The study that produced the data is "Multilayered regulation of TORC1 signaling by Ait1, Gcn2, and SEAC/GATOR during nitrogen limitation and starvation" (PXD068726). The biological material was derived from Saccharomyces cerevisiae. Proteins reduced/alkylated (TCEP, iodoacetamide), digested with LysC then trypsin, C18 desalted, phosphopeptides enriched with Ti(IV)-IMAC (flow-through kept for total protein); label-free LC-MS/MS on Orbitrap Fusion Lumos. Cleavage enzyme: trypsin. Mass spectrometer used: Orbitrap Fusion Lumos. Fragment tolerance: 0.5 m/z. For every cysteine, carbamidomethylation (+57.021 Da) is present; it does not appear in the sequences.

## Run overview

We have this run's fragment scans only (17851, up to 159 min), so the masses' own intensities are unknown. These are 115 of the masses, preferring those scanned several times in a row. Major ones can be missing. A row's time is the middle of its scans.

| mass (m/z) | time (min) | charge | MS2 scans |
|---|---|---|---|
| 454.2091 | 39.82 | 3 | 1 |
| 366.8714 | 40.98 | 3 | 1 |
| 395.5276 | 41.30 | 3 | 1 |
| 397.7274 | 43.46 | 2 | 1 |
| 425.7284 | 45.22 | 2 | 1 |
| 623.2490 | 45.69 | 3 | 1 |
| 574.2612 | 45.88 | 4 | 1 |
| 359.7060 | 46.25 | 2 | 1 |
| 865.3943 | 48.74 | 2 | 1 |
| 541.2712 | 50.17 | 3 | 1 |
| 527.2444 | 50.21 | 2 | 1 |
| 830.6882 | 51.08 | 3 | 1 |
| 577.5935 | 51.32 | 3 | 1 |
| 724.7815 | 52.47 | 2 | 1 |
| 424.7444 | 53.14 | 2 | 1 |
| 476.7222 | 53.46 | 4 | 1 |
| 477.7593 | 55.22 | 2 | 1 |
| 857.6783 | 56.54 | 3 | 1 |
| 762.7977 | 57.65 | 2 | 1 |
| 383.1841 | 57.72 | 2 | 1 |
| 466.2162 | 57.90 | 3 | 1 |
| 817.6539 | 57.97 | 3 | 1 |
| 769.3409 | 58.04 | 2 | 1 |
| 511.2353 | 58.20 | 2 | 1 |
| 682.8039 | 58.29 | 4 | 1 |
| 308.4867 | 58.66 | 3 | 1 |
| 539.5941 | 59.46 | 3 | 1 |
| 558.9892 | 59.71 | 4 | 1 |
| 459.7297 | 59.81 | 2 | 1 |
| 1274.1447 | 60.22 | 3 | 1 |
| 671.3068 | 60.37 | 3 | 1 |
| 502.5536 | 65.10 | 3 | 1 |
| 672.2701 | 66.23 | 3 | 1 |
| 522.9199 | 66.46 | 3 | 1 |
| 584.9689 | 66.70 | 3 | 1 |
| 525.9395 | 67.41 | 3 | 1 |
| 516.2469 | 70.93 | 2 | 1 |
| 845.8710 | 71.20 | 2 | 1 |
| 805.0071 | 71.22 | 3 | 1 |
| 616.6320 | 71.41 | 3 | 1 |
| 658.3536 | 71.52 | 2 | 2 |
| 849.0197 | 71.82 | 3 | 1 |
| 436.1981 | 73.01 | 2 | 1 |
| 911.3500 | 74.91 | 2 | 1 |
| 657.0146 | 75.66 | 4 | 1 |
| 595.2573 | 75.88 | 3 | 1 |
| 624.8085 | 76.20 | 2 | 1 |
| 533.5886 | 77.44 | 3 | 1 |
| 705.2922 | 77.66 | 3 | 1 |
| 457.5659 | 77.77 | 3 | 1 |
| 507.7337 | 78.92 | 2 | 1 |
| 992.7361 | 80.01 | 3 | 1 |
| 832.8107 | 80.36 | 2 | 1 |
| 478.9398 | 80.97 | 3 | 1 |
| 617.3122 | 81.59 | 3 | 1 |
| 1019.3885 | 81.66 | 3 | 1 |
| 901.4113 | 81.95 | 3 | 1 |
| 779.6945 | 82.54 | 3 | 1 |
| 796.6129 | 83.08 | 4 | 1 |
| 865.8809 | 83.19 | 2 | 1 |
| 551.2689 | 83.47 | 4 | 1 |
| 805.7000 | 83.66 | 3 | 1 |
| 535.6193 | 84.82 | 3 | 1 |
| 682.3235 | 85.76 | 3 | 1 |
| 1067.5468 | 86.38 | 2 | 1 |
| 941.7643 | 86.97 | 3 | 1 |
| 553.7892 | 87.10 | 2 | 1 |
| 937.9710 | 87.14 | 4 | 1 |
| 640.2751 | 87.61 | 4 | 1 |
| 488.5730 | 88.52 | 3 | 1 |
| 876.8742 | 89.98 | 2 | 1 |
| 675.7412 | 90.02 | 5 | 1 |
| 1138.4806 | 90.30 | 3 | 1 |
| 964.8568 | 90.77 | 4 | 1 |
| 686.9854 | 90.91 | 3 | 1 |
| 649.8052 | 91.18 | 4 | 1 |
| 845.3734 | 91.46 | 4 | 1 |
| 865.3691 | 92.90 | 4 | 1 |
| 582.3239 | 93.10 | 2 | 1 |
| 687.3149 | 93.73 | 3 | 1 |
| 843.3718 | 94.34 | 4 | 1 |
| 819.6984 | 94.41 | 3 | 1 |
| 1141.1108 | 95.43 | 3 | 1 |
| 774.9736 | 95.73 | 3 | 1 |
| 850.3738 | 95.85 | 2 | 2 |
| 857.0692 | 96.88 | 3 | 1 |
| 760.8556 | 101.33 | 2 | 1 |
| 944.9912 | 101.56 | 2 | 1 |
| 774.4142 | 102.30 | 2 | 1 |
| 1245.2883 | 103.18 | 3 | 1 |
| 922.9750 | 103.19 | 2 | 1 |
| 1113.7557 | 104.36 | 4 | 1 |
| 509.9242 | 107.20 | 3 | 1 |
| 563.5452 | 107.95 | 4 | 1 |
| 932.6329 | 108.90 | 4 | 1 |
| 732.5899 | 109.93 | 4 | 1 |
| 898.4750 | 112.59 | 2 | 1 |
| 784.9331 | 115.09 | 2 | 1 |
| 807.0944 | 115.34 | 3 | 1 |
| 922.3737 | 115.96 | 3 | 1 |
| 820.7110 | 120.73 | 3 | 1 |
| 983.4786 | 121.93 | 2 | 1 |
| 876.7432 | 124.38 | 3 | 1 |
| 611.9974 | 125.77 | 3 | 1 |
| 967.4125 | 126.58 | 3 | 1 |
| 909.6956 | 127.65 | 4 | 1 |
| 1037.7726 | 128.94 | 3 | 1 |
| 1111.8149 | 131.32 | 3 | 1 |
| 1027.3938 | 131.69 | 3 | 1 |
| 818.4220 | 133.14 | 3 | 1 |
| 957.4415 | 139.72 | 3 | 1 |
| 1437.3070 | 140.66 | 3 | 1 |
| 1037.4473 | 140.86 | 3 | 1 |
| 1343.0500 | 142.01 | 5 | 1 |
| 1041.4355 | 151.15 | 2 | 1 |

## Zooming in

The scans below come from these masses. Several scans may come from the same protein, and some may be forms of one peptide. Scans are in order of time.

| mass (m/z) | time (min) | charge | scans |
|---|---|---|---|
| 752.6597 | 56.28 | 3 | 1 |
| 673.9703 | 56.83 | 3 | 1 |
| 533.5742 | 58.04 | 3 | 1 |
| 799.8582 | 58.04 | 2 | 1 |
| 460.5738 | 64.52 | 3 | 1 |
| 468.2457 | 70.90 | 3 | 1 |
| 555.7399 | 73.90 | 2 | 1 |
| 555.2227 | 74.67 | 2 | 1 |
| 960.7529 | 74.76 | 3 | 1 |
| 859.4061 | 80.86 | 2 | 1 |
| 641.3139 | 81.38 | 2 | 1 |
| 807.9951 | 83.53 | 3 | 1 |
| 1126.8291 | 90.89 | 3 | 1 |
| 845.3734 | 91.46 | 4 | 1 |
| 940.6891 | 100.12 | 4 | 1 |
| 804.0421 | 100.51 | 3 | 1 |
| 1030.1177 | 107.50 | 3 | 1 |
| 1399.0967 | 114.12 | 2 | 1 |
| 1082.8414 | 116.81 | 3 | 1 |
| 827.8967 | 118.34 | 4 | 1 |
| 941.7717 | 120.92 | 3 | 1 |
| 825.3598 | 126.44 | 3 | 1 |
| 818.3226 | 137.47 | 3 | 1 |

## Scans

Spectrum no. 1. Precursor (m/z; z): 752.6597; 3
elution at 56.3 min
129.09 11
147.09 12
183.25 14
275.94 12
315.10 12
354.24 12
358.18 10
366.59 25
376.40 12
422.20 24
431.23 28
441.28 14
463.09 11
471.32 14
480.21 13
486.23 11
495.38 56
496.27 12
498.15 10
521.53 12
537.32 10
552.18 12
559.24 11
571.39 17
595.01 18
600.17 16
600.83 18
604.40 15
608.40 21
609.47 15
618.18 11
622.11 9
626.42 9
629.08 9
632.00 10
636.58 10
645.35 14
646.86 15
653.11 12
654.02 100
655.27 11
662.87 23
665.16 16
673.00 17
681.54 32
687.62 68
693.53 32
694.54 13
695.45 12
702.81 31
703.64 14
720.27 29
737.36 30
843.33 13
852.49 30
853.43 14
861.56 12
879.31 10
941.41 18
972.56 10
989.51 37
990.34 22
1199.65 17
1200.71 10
Interpreted peaks: 608.40 y6, 737.36 y7 +E, 852.49 y8 +D, 989.51 y9 +H, 495.38 y9^2, 552.18 y10^2 +I, 1199.65 y11 +P, 843.33 b6, 422.20 b6^2, 702.81 b11^2, 354.24 b3-H2O, 441.28 b4-H3PO4, 480.21 b8-H3PO4^2, 654.02 b11-H3PO4^2, 129.09 a1, 720.27 precursor-H3PO4^3, 853.43 y8 iso1, 990.34 y9 iso1, 1200.71 y11 iso1
Top candidate: RNTS(ph)HS(ph)ITPIHDESTSASR
Chance of being right: 25%
Also possible: RNTS(ph)HSIT(ph)PIHDESTSASR (prob. 20%); RNT(ph)SHS(ph)ITPIHDESTSASR (prob. 20%); RNTSHS(ph)IT(ph)PIHDESTSASR (prob. 15%)
Protein: Protein SIP5 (SIP5, P40210), if the peptide is right

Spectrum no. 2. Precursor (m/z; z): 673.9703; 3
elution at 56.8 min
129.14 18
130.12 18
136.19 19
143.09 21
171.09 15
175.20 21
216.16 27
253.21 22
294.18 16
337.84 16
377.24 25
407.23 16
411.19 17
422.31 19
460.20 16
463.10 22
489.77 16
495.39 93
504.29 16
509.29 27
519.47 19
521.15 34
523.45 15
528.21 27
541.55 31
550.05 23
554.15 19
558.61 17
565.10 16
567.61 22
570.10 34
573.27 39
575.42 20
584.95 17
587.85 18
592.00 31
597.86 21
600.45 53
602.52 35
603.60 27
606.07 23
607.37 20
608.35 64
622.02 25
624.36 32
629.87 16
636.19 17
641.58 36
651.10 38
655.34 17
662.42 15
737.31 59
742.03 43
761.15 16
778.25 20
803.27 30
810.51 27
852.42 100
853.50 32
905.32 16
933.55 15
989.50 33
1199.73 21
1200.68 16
Interpreted peaks: 175.20 y1 +R, 521.15 y5, 608.35 y6 +S, 737.31 y7 +E, 852.42 y8 +D, 989.50 y9 +H, 495.39 y9^2, 1199.73 y11 +PI, 600.45 y11^2, 651.10 y12^2 +T, 573.27 y15^3 +HS(ph)I, 602.52 y16^3 +S, 636.19 y17^3 +T, 216.16 b2 +NT, 607.37 b5 +SHS(ph), 584.95 b10^2, 504.29 y5-NH3, 810.51 y15-H3PO4^2, 422.31 b4-H2O, 509.29 b5-H3PO4, 933.55 b9-H3PO4, 411.19 b7^2 or b8-H3PO4^2, 742.03 y14-H3PO4^2 or b13-NH3^2, 641.58 precursor-H3PO4^3, 853.50 y8 iso1, 1200.68 y11 iso1
Top candidate: NTSHS(ph)ITPIHDESTSASR
Chance of being right: 70%
Also possible: NTS(ph)HSITPIHDESTSASR (prob. 15%); NTSHSIT(ph)PIHDESTSASR (prob. 10%)
Protein: Protein SIP5 (SIP5, P40210)

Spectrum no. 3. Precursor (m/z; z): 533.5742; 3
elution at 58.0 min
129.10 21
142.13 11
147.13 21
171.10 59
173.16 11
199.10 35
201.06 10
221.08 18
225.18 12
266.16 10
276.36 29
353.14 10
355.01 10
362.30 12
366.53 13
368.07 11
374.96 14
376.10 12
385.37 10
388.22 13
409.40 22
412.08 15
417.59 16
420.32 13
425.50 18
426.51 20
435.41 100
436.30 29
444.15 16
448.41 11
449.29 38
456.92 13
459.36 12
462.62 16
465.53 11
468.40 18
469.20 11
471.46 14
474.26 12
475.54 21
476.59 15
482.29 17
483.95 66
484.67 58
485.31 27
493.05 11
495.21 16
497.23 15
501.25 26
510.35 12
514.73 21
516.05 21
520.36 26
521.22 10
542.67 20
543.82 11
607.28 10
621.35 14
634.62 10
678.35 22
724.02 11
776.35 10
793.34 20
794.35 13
Interpreted peaks: 147.13 y1 +K, 362.30 y3 +SQ, 449.29 y4 +S, 520.36 y5 +A, 621.35 y6 +T, 678.35 y7 +G, 793.34 y8 +D, 510.35 y10^2 +PE, 199.10 b2 +VV, 129.10 y1-H2O, 482.29 b5-H3PO4, 171.10 a2, 521.22 y5 iso1, 794.35 y8 iso1
Top candidate: VVEAT(ph)PEDGTASSQK
Chance of being right: 99%
Protein: Transcription factor SPN1 (SPN1, Q06505)

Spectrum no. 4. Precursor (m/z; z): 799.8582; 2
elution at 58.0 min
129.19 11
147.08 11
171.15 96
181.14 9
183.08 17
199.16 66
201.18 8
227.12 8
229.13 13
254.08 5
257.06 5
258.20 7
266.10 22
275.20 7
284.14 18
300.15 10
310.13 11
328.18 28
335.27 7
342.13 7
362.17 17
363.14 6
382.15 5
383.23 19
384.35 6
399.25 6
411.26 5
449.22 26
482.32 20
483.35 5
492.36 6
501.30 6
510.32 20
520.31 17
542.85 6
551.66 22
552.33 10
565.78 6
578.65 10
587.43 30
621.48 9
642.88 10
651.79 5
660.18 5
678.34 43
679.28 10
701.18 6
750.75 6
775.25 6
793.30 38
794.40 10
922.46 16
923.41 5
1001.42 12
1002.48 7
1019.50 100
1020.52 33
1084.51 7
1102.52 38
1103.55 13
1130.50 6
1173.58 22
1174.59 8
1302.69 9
The same neutral mass as scan 3, at another charge and at about the same time. Shared peaks include that scan's y1, y3, y4, y5, y6, y7, y8 and y10^2.
Interpreted peaks: 147.08 y1 +K, 275.20 y2 +Q, 362.17 y3 +S, 449.22 y4 +S, 520.31 y5 +A, 621.48 y6 +T, 678.34 y7 +G, 793.30 y8 +D, 922.46 y9 +E, 1019.50 y10 +P, 510.32 y10^2, 199.16 b2 +VV, 328.18 b3 +E, 399.25 b4 +A, 129.19 y1-H2O, 257.06 y2-H2O, 258.20 y2-NH3, 1001.42 y10-H2O, 501.30 y10-H2O^2, 1102.52 y11-H3PO4, 551.66 y11-H3PO4^2, 1173.58 y12-H3PO4, 587.43 y12-H3PO4^2, 1302.69 y13-H3PO4, 651.79 y13-H3PO4^2, 181.14 b2-H2O, 310.13 b3-H2O, 382.15 b4-NH3, 482.32 b5-H3PO4, 171.15 a2, 300.15 a3, 552.33 a5, 483.35 b5-H3PO4 iso1, 679.28 y7 iso1, 794.40 y8 iso1, 923.41 y9 iso1, 1020.52 y10 iso1, 1103.55 y11-H3PO4 iso1, 1174.59 y12-H3PO4 iso1
Top candidate: VVEAT(ph)PEDGTASSQK
Chance of being right: 99%
Protein: Transcription factor SPN1 (SPN1, Q06505)

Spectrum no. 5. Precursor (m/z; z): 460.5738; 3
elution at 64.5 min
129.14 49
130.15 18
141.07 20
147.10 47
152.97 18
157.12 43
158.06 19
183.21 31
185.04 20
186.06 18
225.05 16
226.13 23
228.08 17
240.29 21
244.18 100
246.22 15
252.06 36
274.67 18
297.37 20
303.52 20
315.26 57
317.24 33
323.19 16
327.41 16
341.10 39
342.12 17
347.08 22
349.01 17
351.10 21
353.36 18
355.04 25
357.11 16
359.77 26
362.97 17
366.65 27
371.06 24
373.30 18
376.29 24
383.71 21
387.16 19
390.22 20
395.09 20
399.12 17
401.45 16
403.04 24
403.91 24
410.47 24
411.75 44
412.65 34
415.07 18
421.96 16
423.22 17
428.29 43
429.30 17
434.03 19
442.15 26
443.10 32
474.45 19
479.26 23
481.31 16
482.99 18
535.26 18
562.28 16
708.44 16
Interpreted peaks: 147.10 y1 +K, 244.18 y2 +P, 315.26 y3 +A, 228.08 b2 +KV, 383.71 b7^2, 129.14 y1-H2O, 226.13 y2-H2O
Top candidate: KVLS(ph)SNGGEIAPK
Chance of being right: 50%
Also possible: KVLSS(ph)NGGEIAPK (prob. 45%)
Protein: Quinidine resistance protein 3 (QDR3, P38227)

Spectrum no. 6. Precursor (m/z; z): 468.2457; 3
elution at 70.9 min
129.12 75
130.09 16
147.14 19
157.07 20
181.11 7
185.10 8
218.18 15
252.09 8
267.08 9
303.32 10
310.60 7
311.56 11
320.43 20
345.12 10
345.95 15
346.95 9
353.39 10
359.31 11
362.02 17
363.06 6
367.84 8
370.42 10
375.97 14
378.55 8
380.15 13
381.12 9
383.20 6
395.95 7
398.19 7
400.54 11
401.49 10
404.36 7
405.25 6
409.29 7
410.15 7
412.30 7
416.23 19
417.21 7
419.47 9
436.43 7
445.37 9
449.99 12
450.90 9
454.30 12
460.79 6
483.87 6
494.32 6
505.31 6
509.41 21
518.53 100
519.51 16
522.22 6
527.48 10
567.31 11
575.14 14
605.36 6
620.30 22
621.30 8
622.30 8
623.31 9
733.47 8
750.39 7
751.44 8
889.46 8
Interpreted peaks: 147.14 y1 +K, 218.18 y2 +A, 416.23 y4 +PT, 751.44 y7 +APS(ph), 454.30 y8^2 +R, 303.32 y8^3, 567.31 y10^2 +PE, 157.07 b2 +GV, 398.19 y4-H2O, 252.09 b3-H2O, 353.39 b7-H2O^2, 129.12 a2 or y1-H2O, 445.37 b9-H3PO4^2 or y8-H2O^2, 518.53 y10-H3PO4^2 or y9^2, 889.46 b9-H3PO4 or y8-H2O, 417.21 y4 iso1
Top candidate: GVIPERAPS(ph)PTAK
Chance of being right: 99%
Protein: Phosducin-like protein 2 (PLP2, Q12017)

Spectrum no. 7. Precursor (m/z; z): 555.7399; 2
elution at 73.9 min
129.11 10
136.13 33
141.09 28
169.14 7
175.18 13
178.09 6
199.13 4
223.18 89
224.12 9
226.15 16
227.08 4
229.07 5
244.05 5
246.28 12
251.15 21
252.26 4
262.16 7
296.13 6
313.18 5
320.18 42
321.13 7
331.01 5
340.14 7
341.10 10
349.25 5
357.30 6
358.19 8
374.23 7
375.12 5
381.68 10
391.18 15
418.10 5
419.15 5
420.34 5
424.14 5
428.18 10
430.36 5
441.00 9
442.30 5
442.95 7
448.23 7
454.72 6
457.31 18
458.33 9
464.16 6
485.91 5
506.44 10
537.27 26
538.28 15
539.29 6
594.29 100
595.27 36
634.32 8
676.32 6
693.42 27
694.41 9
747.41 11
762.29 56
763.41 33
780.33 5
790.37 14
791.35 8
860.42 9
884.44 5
Interpreted peaks: 175.18 y1 +R, 246.28 y2 +A, 374.23 y3 +Q, 537.27 y4 +Y, 594.29 y5 +G, 693.42 y6 +V, 860.42 y7 +S(ph), 251.15 b2 +SY, 418.10 b3 +S(ph), 357.30 y3-NH3, 676.32 y6-NH3, 762.29 y7-H3PO4, 320.18 b3-H3PO4, 419.15 b4-H3PO4, 223.18 a2, 136.13 imm(Y), 595.27 y5 iso1, 694.41 y6 iso1, 763.41 y7-H3PO4 iso1
Top candidate: SYS(ph)VGYQAR
Chance of being right: 95%
Protein: Choline kinase (CKI1, P20485)

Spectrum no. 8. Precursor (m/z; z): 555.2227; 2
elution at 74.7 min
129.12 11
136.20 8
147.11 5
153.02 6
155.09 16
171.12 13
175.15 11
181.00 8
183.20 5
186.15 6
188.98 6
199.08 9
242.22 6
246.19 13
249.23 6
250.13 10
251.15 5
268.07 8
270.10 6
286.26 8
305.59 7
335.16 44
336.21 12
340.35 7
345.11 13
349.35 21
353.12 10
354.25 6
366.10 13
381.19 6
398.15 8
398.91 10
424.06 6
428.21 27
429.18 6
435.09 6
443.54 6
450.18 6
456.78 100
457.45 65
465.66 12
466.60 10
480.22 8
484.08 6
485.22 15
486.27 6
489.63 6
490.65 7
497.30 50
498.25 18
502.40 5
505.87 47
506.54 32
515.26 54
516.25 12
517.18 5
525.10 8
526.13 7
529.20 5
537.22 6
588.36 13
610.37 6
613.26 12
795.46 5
Interpreted peaks: 175.15 y1 +R, 246.19 y2 +A, 345.11 y3 +V, 613.26 y5 +ST(ph), 497.30 b4, 428.21 y4-H3PO4, 515.26 y5-H3PO4, 795.46 y7-H3PO4, 199.08 b2-H2O, 286.26 b3-H3PO4, 366.10 b3-H2O, 486.27 b5-H3PO4, 505.87 precursor-H3PO4^2, 429.18 y4-H3PO4 iso1, 498.25 b4 iso1, 516.25 y5-H3PO4 iso1
Top candidate: ESS(ph)IST(ph)VAR
Chance of being right: 75%
Also possible: ES(ph)SIST(ph)VAR (prob. 15%)
Protein: Defect at low temperature protein 1 (DLT1, Q04216)

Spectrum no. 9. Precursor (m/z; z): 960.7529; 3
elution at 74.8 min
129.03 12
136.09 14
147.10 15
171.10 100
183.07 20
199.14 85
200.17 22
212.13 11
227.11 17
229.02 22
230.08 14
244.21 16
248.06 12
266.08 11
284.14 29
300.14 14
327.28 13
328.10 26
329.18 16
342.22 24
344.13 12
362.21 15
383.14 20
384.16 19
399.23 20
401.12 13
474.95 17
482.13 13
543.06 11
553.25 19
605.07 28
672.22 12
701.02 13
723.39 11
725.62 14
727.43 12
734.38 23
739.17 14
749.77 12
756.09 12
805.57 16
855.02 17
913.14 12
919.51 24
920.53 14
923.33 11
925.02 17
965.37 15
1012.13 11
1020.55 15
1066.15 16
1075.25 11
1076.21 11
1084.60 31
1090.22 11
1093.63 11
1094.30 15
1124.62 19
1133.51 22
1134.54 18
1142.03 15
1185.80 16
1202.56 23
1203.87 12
Interpreted peaks: 147.10 y1 +K, 248.06 y2 +T, 362.21 y3 +N, 734.38 y6 +ENE, 919.51 y8 +NA, 1133.51 y10 +TI, 1020.55 y18^2, 199.14 b2 +VV, 328.10 b3 +E, 399.23 b4 +A, 925.02 b17^2, 1202.56 y11-H3PO4, 1093.63 y20-H3PO4^2, 1142.03 y21-H3PO4^2, 171.10 a2, 300.14 a3, 920.53 y8 iso1, 1134.54 y10 iso1
Top candidate: VVEATPEDGTASS(ph)QKS(ph)TINAENENTK
Chance of being right: 25%
Also possible: VVEATPEDGTAS(ph)SQKS(ph)TINAENENTK (prob. 20%); VVEATPEDGT(ph)ASSQKS(ph)TINAENENTK (prob. 15%); VVEAT(ph)PEDGTASSQKS(ph)TINAENENTK (prob. 5%)
Protein: Transcription factor SPN1 (SPN1, Q06505), if the peptide is right

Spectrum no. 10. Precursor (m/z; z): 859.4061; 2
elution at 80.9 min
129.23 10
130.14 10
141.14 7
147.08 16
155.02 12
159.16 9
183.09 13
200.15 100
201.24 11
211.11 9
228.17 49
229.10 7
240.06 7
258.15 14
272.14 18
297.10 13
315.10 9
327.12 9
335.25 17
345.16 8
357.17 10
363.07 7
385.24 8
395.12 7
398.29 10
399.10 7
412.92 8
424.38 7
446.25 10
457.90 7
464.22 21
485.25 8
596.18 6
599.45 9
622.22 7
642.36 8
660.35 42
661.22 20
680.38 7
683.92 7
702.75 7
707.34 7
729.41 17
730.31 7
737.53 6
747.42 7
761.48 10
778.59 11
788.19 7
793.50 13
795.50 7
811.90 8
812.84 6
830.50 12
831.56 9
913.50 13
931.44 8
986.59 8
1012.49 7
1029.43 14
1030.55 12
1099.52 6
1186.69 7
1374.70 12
Interpreted peaks: 147.08 y1 +K, 335.25 y3 +ST, 464.22 y4 +E, 660.35 y6 +PV, 747.42 y7 +S, 1029.43 y9 +TT(ph), 228.17 b2 +NI, 315.10 b3 +S, 130.14 y1-NH3, 446.25 y4-H2O, 642.36 y6-H2O, 729.41 y7-H2O, 830.50 y8-H3PO4, 931.44 y9-H3PO4, 1012.49 y9-NH3, 599.45 y11-H2O^2, 793.50 y15-H2O^2, 211.11 b2-NH3, 297.10 b3-H2O, 398.29 b4-H2O, 485.25 b5-H2O, 200.15 a2, 661.22 y6 iso1
Top candidate: NISTSSVTT(ph)SPVESTK
Chance of being right: 40%
Also possible: NISTSSVT(ph)TSPVESTK (prob. 35%); NISTSSVTTS(ph)PVESTK (prob. 20%)
Protein: Protein MON2 (MON2, P48563)

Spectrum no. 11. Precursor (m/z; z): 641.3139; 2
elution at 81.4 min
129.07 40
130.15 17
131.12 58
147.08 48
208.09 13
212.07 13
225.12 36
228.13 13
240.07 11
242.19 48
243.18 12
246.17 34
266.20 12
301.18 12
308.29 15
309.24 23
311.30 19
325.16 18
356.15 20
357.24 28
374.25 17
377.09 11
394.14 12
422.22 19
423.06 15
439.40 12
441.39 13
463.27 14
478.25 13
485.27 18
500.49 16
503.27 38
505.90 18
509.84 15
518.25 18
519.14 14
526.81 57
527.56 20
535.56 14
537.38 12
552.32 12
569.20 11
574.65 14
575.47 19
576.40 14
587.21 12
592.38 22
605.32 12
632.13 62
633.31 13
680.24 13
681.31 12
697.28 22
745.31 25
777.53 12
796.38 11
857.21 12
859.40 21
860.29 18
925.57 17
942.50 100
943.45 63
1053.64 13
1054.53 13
Interpreted peaks: 147.08 y1 +K, 246.17 y2 +V, 374.25 y3 +Q, 503.27 y4 +E, 745.31 y6 +LE, 859.40 y7 +N, 242.19 b2 +LQ, 129.07 y1-H2O, 228.13 y2-H2O, 356.15 y3-H2O, 485.27 y4-H2O, 942.50 y8-H3PO4, 225.12 b2-NH3, 325.16 b3-H3PO4, 552.32 b5-H3PO4, 592.38 precursor-H3PO4^2, 632.13 precursor-H2O^2, 943.45 y8-H3PO4 iso1
Top candidate: LQT(ph)NLEEQVK
Chance of being right: 99%
Protein: Quinidine resistance protein 3 (QDR3, P38227)

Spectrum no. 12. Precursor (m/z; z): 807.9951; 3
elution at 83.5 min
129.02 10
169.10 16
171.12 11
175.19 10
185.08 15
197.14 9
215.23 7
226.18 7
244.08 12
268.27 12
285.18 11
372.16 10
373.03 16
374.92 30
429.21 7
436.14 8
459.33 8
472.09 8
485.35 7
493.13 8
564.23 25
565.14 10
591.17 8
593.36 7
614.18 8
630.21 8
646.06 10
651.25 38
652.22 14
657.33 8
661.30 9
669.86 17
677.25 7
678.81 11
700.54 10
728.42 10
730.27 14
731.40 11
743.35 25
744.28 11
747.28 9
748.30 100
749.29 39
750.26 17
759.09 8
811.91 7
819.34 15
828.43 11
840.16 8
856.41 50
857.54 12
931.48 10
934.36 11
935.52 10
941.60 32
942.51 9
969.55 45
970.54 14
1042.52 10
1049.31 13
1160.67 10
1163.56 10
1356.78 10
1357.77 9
Interpreted peaks: 175.19 y1 +R, 436.14 y3 +TC, 564.23 y5 +GA, 651.25 y6 +S, 748.30 y7 +P, 374.92 y7^2, 819.34 y8 +A, 934.36 y9 +D, 1049.31 y10 +D, 1163.56 y11 +N, 171.12 b2 +VA, 285.18 b3 +N, 630.21 b11^2, 730.27 y7-H2O, 931.48 b9 or y17-H2O^2, 565.14 y5 iso1, 652.22 y6 iso1, 749.29 y7 iso1
Top candidate: VANEETDTAT(ph)FNDDAPSGATCR
Chance of being right: 60%
Also possible: VANEETDT(ph)ATFNDDAPSGATCR (prob. 20%); VANEET(ph)DTATFNDDAPSGATCR (prob. 15%)
Protein: ERAD-associated E3 ubiquitin-protein ligase DOA10 (SSM4, P40318)

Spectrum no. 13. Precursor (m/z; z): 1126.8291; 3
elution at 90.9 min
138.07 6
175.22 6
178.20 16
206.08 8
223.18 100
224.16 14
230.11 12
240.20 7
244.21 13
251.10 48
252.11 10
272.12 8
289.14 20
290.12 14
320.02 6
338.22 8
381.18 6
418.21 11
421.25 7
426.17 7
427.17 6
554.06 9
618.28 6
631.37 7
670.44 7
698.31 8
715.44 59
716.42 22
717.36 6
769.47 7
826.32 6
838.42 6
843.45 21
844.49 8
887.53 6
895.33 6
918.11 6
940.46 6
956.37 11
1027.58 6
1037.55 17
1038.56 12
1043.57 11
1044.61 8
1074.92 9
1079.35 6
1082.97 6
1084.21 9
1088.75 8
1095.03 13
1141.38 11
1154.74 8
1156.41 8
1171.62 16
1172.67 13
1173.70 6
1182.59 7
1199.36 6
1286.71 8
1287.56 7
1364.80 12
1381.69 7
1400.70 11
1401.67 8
Interpreted peaks: 175.22 y1 +R, 289.14 y2 +N, 418.21 y3 +E, 618.28 y5 +TV, 715.44 y6 +P, 843.45 y7 +Q, 1043.57 y9 +SL, 1171.62 y10 +Q, 1286.71 y11 +D, 1400.70 y12 +N, 769.47 y13^2 +H, 1141.38 y19^2, 251.10 b2 +HI, 338.22 b3 +S, 272.12 y2-NH3, 826.32 y7-NH3, 421.25 b4-H2O, 223.18 a2, 716.42 y6 iso1, 844.49 y7 iso1, 1044.61 y9 iso1, 1172.67 y10 iso1, 1287.56 y11 iso1, 1401.67 y12 iso1
Top candidate: HISTDFS(ph)DDDLEKEEHNDQSLQPTVENR
Chance of being right: 70%
Also possible: HIST(ph)DFSDDDLEKEEHNDQSLQPTVENR (prob. 20%); HIS(ph)TDFSDDDLEKEEHNDQSLQPTVENR (prob. 5%)
Protein: Transcription factor SPN1 (SPN1, Q06505)

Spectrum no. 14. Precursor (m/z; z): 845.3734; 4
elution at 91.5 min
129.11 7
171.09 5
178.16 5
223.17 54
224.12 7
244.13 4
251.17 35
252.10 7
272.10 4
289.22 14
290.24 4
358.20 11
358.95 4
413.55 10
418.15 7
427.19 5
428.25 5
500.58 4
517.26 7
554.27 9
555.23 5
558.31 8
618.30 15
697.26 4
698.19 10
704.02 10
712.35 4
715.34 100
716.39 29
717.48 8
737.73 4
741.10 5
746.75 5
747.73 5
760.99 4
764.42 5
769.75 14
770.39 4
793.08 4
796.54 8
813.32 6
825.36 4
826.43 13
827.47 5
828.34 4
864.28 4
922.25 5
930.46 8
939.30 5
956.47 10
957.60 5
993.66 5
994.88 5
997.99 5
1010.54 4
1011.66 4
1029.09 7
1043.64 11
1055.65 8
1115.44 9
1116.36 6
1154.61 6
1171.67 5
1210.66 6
Interpreted peaks: 289.22 y2 +NR, 418.15 y3 +E, 517.26 y4 +V, 618.30 y5 +T, 715.34 y6 +P, 358.20 y6^2, 956.47 y8 +LQ, 1043.64 y9 +S, 1171.67 y10 +Q, 769.75 y13^2 +HND, 251.17 b2 +HI, 554.27 b5 +STD, 272.10 y2-NH3, 826.43 y7-NH3, 1154.61 y10-NH3, 770.39 b7-H3PO4, 1115.44 b10-H3PO4, 558.31 b10-H3PO4^2, 997.99 b17-H3PO4^2, 1055.65 b18-H3PO4^2, 704.02 b18-H3PO4^3, 223.17 a2, 716.39 y6 iso1, 827.47 y7-NH3 iso1, 957.60 y8 iso1, 1116.36 b10-H3PO4 iso1
Top candidate: HISTDFS(ph)DDDLEKEEHNDQSLQPTVENR
Chance of being right: 75%
Also possible: HIS(ph)TDFSDDDLEKEEHNDQSLQPTVENR (prob. 15%); HIST(ph)DFSDDDLEKEEHNDQSLQPTVENR (prob. 10%)
Protein: Transcription factor SPN1 (SPN1, Q06505)

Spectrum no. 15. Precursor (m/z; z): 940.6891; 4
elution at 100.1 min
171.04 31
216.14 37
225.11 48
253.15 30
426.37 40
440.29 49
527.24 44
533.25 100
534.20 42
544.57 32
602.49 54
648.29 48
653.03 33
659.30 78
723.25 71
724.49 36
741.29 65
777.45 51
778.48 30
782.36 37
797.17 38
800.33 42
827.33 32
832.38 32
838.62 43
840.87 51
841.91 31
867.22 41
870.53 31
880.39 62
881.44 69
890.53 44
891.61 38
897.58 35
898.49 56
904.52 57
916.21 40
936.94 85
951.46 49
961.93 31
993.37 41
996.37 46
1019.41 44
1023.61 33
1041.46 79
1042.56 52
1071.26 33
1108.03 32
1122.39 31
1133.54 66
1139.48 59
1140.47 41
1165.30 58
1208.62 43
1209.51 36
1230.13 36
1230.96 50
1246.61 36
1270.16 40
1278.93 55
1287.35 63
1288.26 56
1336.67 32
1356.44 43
Interpreted peaks: 533.25 y4, 648.29 y5 +D, 777.45 y6 +E, 890.53 y7 +L, 1019.41 y8 +E, 1133.54 y9 +N, 1246.61 y10 +I, 1041.46 y17^2, 216.14 b2 +NT, 527.24 b5 +SHS, 741.29 b7 +IT, 951.46 b9 +PI, 602.49 b11^2 +HD, 961.93 b18^2, 916.21 precursor-H3PO4^4, 534.20 y4 iso1, 778.48 y6 iso1
Top candidate: NTSHSITPIHDESTSASRSPEPT(ph)INELEDQMVR selected as M+1
Chance of being right: 70%
Also possible: NTSHSITPIHDESTSASRS(ph)PEPTINELEDQMVR selected as M+1 (prob. 25%)
Protein: Protein SIP5 (SIP5, P40210)

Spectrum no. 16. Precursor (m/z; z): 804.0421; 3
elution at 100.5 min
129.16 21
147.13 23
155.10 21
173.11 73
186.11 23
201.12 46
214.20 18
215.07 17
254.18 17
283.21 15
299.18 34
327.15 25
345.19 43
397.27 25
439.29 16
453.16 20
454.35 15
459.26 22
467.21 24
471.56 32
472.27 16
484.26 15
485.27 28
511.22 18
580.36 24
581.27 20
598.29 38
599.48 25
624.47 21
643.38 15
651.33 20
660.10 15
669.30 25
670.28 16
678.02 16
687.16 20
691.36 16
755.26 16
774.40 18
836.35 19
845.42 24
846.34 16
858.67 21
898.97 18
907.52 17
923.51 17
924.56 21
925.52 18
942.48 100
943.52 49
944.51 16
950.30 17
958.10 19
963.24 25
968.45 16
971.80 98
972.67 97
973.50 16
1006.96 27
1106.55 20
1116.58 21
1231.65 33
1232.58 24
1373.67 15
Interpreted peaks: 147.13 y1 +K, 459.26 y4 +NPT, 774.40 y7 +NNS, 845.42 y8 +A, 942.48 y9 +P, 1116.58 y11 +SS, 1231.65 y12 +D, 691.36 b14^2, 129.16 y1-H2O, 485.27 b6-H3PO4, 598.29 b7-H3PO4, 669.30 b8-H3PO4, 968.45 b11-H3PO4, 173.11 y3^2 or b4^2, 327.15 b4-H2O or y3-H2O, 345.19 y3 or b4, 846.34 y8 iso1, 943.52 y9 iso1, 1232.58 y12 iso1
Top candidate: SGSIGT(ph)LANANIDSSPANNSNPTK
Chance of being right: 45%
Also possible: SGS(ph)IGTLANANIDSSPANNSNPTK (prob. 30%); S(ph)GSIGTLANANIDSSPANNSNPTK (prob. 25%)
Protein: Golgin IMH1 (IMH1, Q06704)

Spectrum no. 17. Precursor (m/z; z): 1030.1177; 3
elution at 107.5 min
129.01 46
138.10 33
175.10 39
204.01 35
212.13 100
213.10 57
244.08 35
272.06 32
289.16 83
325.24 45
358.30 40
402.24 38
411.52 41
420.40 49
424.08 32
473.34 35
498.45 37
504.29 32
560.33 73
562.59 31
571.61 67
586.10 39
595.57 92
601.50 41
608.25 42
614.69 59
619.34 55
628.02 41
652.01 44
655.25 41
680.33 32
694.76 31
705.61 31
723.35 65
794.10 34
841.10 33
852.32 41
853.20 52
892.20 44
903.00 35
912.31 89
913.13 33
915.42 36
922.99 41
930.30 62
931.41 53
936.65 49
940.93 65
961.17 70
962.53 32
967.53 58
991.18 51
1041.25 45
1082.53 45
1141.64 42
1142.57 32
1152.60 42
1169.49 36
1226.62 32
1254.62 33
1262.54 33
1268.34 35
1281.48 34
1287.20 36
Interpreted peaks: 175.10 y1 +R, 289.16 y2 +N, 402.24 y3 +L, 473.34 y4 +A, 560.33 y5 +S, 723.35 y6 +Y, 852.32 y7 +E, 967.53 y8 +D, 1082.53 y9 +D, 930.30 b8, 1254.62 b11 +PNL, 628.02 b11^2
Top candidate: EENNKDEAPNLVIENES(ph)DDEYSALNR selected as M+1
Chance of being right: 90%
Protein: Multiple RNA-binding domain-containing protein 1 (MRD1, Q06106)

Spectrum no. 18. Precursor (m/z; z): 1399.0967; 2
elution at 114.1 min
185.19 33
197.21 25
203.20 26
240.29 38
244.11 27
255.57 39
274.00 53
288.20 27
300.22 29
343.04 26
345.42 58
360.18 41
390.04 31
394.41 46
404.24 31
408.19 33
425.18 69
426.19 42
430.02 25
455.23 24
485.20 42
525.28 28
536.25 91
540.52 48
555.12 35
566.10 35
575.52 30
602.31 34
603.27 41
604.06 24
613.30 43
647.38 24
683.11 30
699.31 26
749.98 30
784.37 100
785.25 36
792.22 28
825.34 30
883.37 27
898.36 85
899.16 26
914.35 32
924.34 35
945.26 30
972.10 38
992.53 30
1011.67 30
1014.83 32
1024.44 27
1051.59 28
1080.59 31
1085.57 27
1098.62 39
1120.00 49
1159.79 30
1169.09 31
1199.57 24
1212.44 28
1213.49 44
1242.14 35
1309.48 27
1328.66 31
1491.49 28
Interpreted peaks: 425.18 y3 +YDK, 784.37 y6 +TEE, 898.36 y7 +N, 1011.67 y8 +I, 1098.62 y9 +S, 1212.44 y10 +N, 602.31 b7, 244.11 y2-H2O, 992.53 y17-H3PO4^2, 785.25 y6 iso1, 899.16 y7 iso1
Top candidate: GGITTGDISEEET(ph)VDNSINTEEYDK selected as M+1
Chance of being right: 65%
Also possible: GGITTGDIS(ph)EEETVDNSINTEEYDK selected as M+1 (prob. 15%); GGITTGDISEEETVDNS(ph)INTEEYDK selected as M+1 (prob. 5%)
Protein: Golgin IMH1 (IMH1, Q06704)

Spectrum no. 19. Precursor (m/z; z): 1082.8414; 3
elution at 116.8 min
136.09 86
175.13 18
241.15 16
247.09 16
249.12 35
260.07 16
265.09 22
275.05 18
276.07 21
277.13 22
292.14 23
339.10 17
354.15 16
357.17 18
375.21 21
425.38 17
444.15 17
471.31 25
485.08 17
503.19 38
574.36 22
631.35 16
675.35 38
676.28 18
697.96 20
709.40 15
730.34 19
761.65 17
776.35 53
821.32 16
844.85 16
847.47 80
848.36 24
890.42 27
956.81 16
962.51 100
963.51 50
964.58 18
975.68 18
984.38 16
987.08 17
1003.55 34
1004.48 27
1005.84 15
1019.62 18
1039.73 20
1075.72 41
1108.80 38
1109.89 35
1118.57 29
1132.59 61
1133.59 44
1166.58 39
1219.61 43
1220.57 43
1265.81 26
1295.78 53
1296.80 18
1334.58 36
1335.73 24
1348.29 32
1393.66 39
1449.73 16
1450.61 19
Interpreted peaks: 175.13 y1 +R, 276.07 y2 +T, 375.21 y3 +V, 503.19 y4 +Q, 574.36 y5 +A, 675.35 y6 +T, 776.35 y7 +T, 847.47 y8 +A, 962.51 y9 +D, 1075.72 y10 +I, 1132.59 y11 +G, 1219.61 y12 +S, 1334.58 y13 +D, 1449.73 y14 +D, 277.13 b2 +IY, 1393.66 b11, 956.81 b15^2, 357.17 y3-H2O, 1003.55 b9-H3PO4, 1166.58 b10-H3PO4, 730.34 b12-H3PO4^2, 249.12 a2, 890.42 b8-H3PO4 or b14-H2O^2, 136.09 imm(Y), 676.28 y6 iso1, 848.36 y8 iso1, 963.51 y9 iso1, 1004.48 b9-H3PO4 iso1, 1133.59 y11 iso1, 1335.73 y13 iso1
Top candidate: IYT(ph)EASRSLYEYQLDDSGIDATTAQVTR
Chance of being right: 40%
Also possible: IYTEASRS(ph)LYEYQLDDSGIDATTAQVTR (prob. 35%); IYTEAS(ph)RSLYEYQLDDSGIDATTAQVTR (prob. 20%)
Protein: Quinidine resistance protein 3 (QDR3, P38227)

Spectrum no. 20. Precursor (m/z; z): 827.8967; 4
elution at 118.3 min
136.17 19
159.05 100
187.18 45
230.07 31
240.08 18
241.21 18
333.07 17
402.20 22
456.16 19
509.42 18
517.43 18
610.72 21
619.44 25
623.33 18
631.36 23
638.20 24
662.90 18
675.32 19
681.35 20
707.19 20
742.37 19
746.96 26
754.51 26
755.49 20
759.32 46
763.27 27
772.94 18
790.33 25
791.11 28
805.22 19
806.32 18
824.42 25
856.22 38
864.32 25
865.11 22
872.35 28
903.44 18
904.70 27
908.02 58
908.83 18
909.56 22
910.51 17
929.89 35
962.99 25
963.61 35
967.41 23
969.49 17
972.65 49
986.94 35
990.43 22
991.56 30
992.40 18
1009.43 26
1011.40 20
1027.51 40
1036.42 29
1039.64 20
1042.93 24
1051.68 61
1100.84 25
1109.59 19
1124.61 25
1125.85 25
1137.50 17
Interpreted peaks: 402.20 y3 +LNR, 631.36 y5 +ND, 759.32 y6 +Q, 872.35 y7 +L, 1009.43 y8 +H, 1124.61 y9 +D, 662.90 y11^2 +SL, 763.27 y13^2 +NS, 864.32 y15^2 +AM, 908.02 y16^2 +S, 1051.68 y28^3, 1137.50 b10, 623.33 b6-H3PO4, 790.33 b7-H2O, 903.44 b8-H2O, 990.43 b9-H2O, 742.37 b14-H3PO4^2 or y6-NH3, 1036.42 b19^2 or y18^2, 1039.64 b10-H3PO4 or b28-H2O^3
Top candidate: RGLS(ph)INSLSETQQSAMNSSLDHLQNDLNR
Chance of being right: 95%
Protein: Exocyst complex component SEC8 (SEC8, P32855)

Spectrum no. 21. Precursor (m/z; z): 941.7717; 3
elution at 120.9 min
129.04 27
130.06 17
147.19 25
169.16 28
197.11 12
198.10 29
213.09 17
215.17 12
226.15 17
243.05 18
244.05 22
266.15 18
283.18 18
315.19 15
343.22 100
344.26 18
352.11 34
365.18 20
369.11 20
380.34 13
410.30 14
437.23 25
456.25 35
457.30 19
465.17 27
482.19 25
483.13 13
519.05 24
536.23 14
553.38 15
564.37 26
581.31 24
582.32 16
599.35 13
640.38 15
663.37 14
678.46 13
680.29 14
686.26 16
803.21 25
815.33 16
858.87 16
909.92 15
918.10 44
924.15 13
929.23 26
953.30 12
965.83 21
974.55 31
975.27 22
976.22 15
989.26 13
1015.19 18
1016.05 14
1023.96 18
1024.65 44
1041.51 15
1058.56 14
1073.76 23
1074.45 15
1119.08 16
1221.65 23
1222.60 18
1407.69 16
Interpreted peaks: 147.19 y1 +K, 343.22 y3 +PV, 456.25 y4 +L, 686.26 y6 +TE, 815.33 y7 +E, 1058.56 y9 +EN, 1221.65 y10 +Y, 1407.69 y12 +GE, 129.04 y1-H2O, 1041.51 y9-NH3, 918.10 y16-H3PO4^2, 283.18 b3-NH3, 369.11 b4-H3PO4, 482.19 b5-H3PO4, 581.31 b6-H3PO4, 680.29 b7-H3PO4, 974.55 y17-H3PO4^2 or b9-H2O, 1023.96 y17^2 or y18-H3PO4^2, 1222.60 y10 iso1
Top candidate: GNQS(ph)LVVLTES(ph)KGEYENETELPVK
Chance of being right: 85%
Also possible: GNQS(ph)LVVLT(ph)ESKGEYENETELPVK (prob. 10%)
Protein: Aminotriazole resistance protein (ATR1, P13090)

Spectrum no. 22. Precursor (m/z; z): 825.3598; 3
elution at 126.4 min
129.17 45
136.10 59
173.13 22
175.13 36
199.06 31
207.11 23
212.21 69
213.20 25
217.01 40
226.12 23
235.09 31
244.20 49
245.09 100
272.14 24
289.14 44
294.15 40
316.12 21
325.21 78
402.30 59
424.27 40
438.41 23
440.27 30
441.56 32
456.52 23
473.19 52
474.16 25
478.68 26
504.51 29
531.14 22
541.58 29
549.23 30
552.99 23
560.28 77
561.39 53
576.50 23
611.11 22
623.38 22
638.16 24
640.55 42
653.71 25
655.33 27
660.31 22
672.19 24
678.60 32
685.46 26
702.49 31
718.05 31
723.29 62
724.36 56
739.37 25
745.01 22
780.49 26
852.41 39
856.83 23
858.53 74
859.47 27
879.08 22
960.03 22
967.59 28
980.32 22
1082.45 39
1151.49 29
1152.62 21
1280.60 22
Interpreted peaks: 175.13 y1 +R, 289.14 y2 +N, 402.30 y3 +L, 473.19 y4 +A, 560.28 y5 +S, 723.29 y6 +Y, 1082.45 y9 +DDE, 245.09 b2 +DE, 316.12 b3 +A, 207.11 b4^2 +P, 739.37 b7 +NLV, 272.14 y2-NH3, 1151.49 y10-H3PO4, 576.50 y10-H3PO4^2, 1280.60 y11-H3PO4, 745.01 b13-H2O^2, 217.01 a2, 852.41 y7 or b8, 136.10 imm(Y), 1152.62 y10-H3PO4 iso1
Top candidate: DEAPNLVIENES(ph)DDEYSALNR selected as M+1
Chance of being right: 99%
Protein: Multiple RNA-binding domain-containing protein 1 (MRD1, Q06106)

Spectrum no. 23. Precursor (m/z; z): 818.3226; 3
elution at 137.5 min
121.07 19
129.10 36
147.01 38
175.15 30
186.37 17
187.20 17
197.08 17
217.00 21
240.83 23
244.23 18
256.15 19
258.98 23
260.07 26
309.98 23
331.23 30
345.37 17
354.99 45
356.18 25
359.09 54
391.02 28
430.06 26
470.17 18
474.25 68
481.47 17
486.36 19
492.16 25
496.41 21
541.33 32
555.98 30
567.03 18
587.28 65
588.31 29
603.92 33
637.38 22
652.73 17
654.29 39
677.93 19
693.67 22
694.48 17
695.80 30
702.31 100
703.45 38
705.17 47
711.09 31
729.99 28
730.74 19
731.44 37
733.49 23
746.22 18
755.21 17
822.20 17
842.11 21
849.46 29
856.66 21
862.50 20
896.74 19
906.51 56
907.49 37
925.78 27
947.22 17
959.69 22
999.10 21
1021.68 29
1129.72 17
Interpreted peaks: 175.15 y1 +R, 359.09 y3 +AL, 474.25 y4 +D, 587.28 y5 +L, 702.31 y6 +D, 849.46 y7 +F, 906.51 y8 +G, 1021.68 y9 +D, 258.98 b2 +EE, 999.10 b17-H3PO4^2, 588.31 y5 iso1, 703.45 y6 iso1, 907.49 y8 iso1
Top candidate: EENFEENS(ph)EDEDGFDLDALR
Chance of being right: 90%
Protein: Protein SDA1 (SDA1, P53313)

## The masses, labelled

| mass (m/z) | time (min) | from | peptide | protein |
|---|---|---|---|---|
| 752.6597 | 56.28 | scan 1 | RNTS(ph)HS(ph)ITPIHDESTSASR (only a guess) | SIP5, if the peptide is right |
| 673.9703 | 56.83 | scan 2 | NTSHS(ph)ITPIHDESTSASR (site uncertain) | SIP5 |
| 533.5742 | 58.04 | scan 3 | VVEAT(ph)PEDGTASSQK | SPN1 |
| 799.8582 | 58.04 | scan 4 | VVEAT(ph)PEDGTASSQK | SPN1 |
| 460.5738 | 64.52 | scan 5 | KVLS(ph)SNGGEIAPK (site uncertain) | QDR3 |
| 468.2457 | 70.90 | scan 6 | GVIPERAPS(ph)PTAK | PLP2 |
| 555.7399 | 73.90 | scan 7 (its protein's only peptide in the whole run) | SYS(ph)VGYQAR | CKI1 (rests on one peptide) |
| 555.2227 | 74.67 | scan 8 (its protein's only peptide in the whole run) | ESS(ph)IST(ph)VAR (site uncertain) | DLT1 (rests on one peptide) |
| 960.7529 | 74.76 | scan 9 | VVEATPEDGTASS(ph)QKS(ph)TINAENENTK (only a guess) | SPN1, if the peptide is right |
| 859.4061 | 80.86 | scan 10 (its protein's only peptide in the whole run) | NISTSSVTT(ph)SPVESTK (site uncertain) | MON2 (rests on one peptide) |
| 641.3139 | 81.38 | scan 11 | LQT(ph)NLEEQVK | QDR3 |
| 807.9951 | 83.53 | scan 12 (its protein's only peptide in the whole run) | VANEETDTAT(ph)FNDDAPSGATCR (site uncertain) | SSM4 (rests on one peptide) |
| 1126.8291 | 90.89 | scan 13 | HISTDFS(ph)DDDLEKEEHNDQSLQPTVENR (site uncertain) | SPN1 |
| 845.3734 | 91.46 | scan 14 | HISTDFS(ph)DDDLEKEEHNDQSLQPTVENR (site uncertain) | SPN1 |
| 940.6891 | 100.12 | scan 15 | NTSHSITPIHDESTSASRSPEPT(ph)INELEDQMVR selected as M+1 (site uncertain) | SIP5 |
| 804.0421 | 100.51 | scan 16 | SGSIGT(ph)LANANIDSSPANNSNPTK (site uncertain) | IMH1 |
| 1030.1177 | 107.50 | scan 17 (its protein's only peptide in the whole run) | EENNKDEAPNLVIENES(ph)DDEYSALNR selected as M+1 | MRD1 (rests on one peptide) |
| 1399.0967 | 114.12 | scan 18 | GGITTGDISEEET(ph)VDNSINTEEYDK selected as M+1 (site uncertain) | IMH1 |
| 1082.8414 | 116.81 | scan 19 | IYT(ph)EASRSLYEYQLDDSGIDATTAQVTR (site uncertain) | QDR3 |
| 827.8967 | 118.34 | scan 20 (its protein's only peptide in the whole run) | RGLS(ph)INSLSETQQSAMNSSLDHLQNDLNR | SEC8 (rests on one peptide) |
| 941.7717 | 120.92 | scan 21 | GNQS(ph)LVVLTES(ph)KGEYENETELPVK (site uncertain) | ATR1 |
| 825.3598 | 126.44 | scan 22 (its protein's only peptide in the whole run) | DEAPNLVIENES(ph)DDEYSALNR selected as M+1 | MRD1 (rests on one peptide) |
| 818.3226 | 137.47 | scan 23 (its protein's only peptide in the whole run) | EENFEENS(ph)EDEDGFDLDALR | SDA1 (rests on one peptide) |

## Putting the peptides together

- Scans 2 and 15: 2 peptides of Protein SIP5 (SIP5, P40210). These scans cover residues 432-464 of its 489 residues. Scan 1 may belong here too.
- Scans 3, 4, 13 and 14: 2 peptides of Transcription factor SPN1 (SPN1, Q06505). These scans cover residues 11-25 and 83-110 of its 410 residues. Scan 9 may belong here too.
- Scans 5, 11 and 19: 3 peptides of Quinidine resistance protein 3 (QDR3, P38227). These scans cover residues 376-403 and 423-445 of its 689 residues.
- Scans 16 and 18: 2 peptides of Golgin IMH1 (IMH1, Q06704). These scans cover residues 300-324 and 825-848 of its 911 residues.
- Scans 17 and 22: 2 peptides of Multiple RNA-binding domain-containing protein 1 (MRD1, Q06106). These scans cover residues 204-229 of its 887 residues.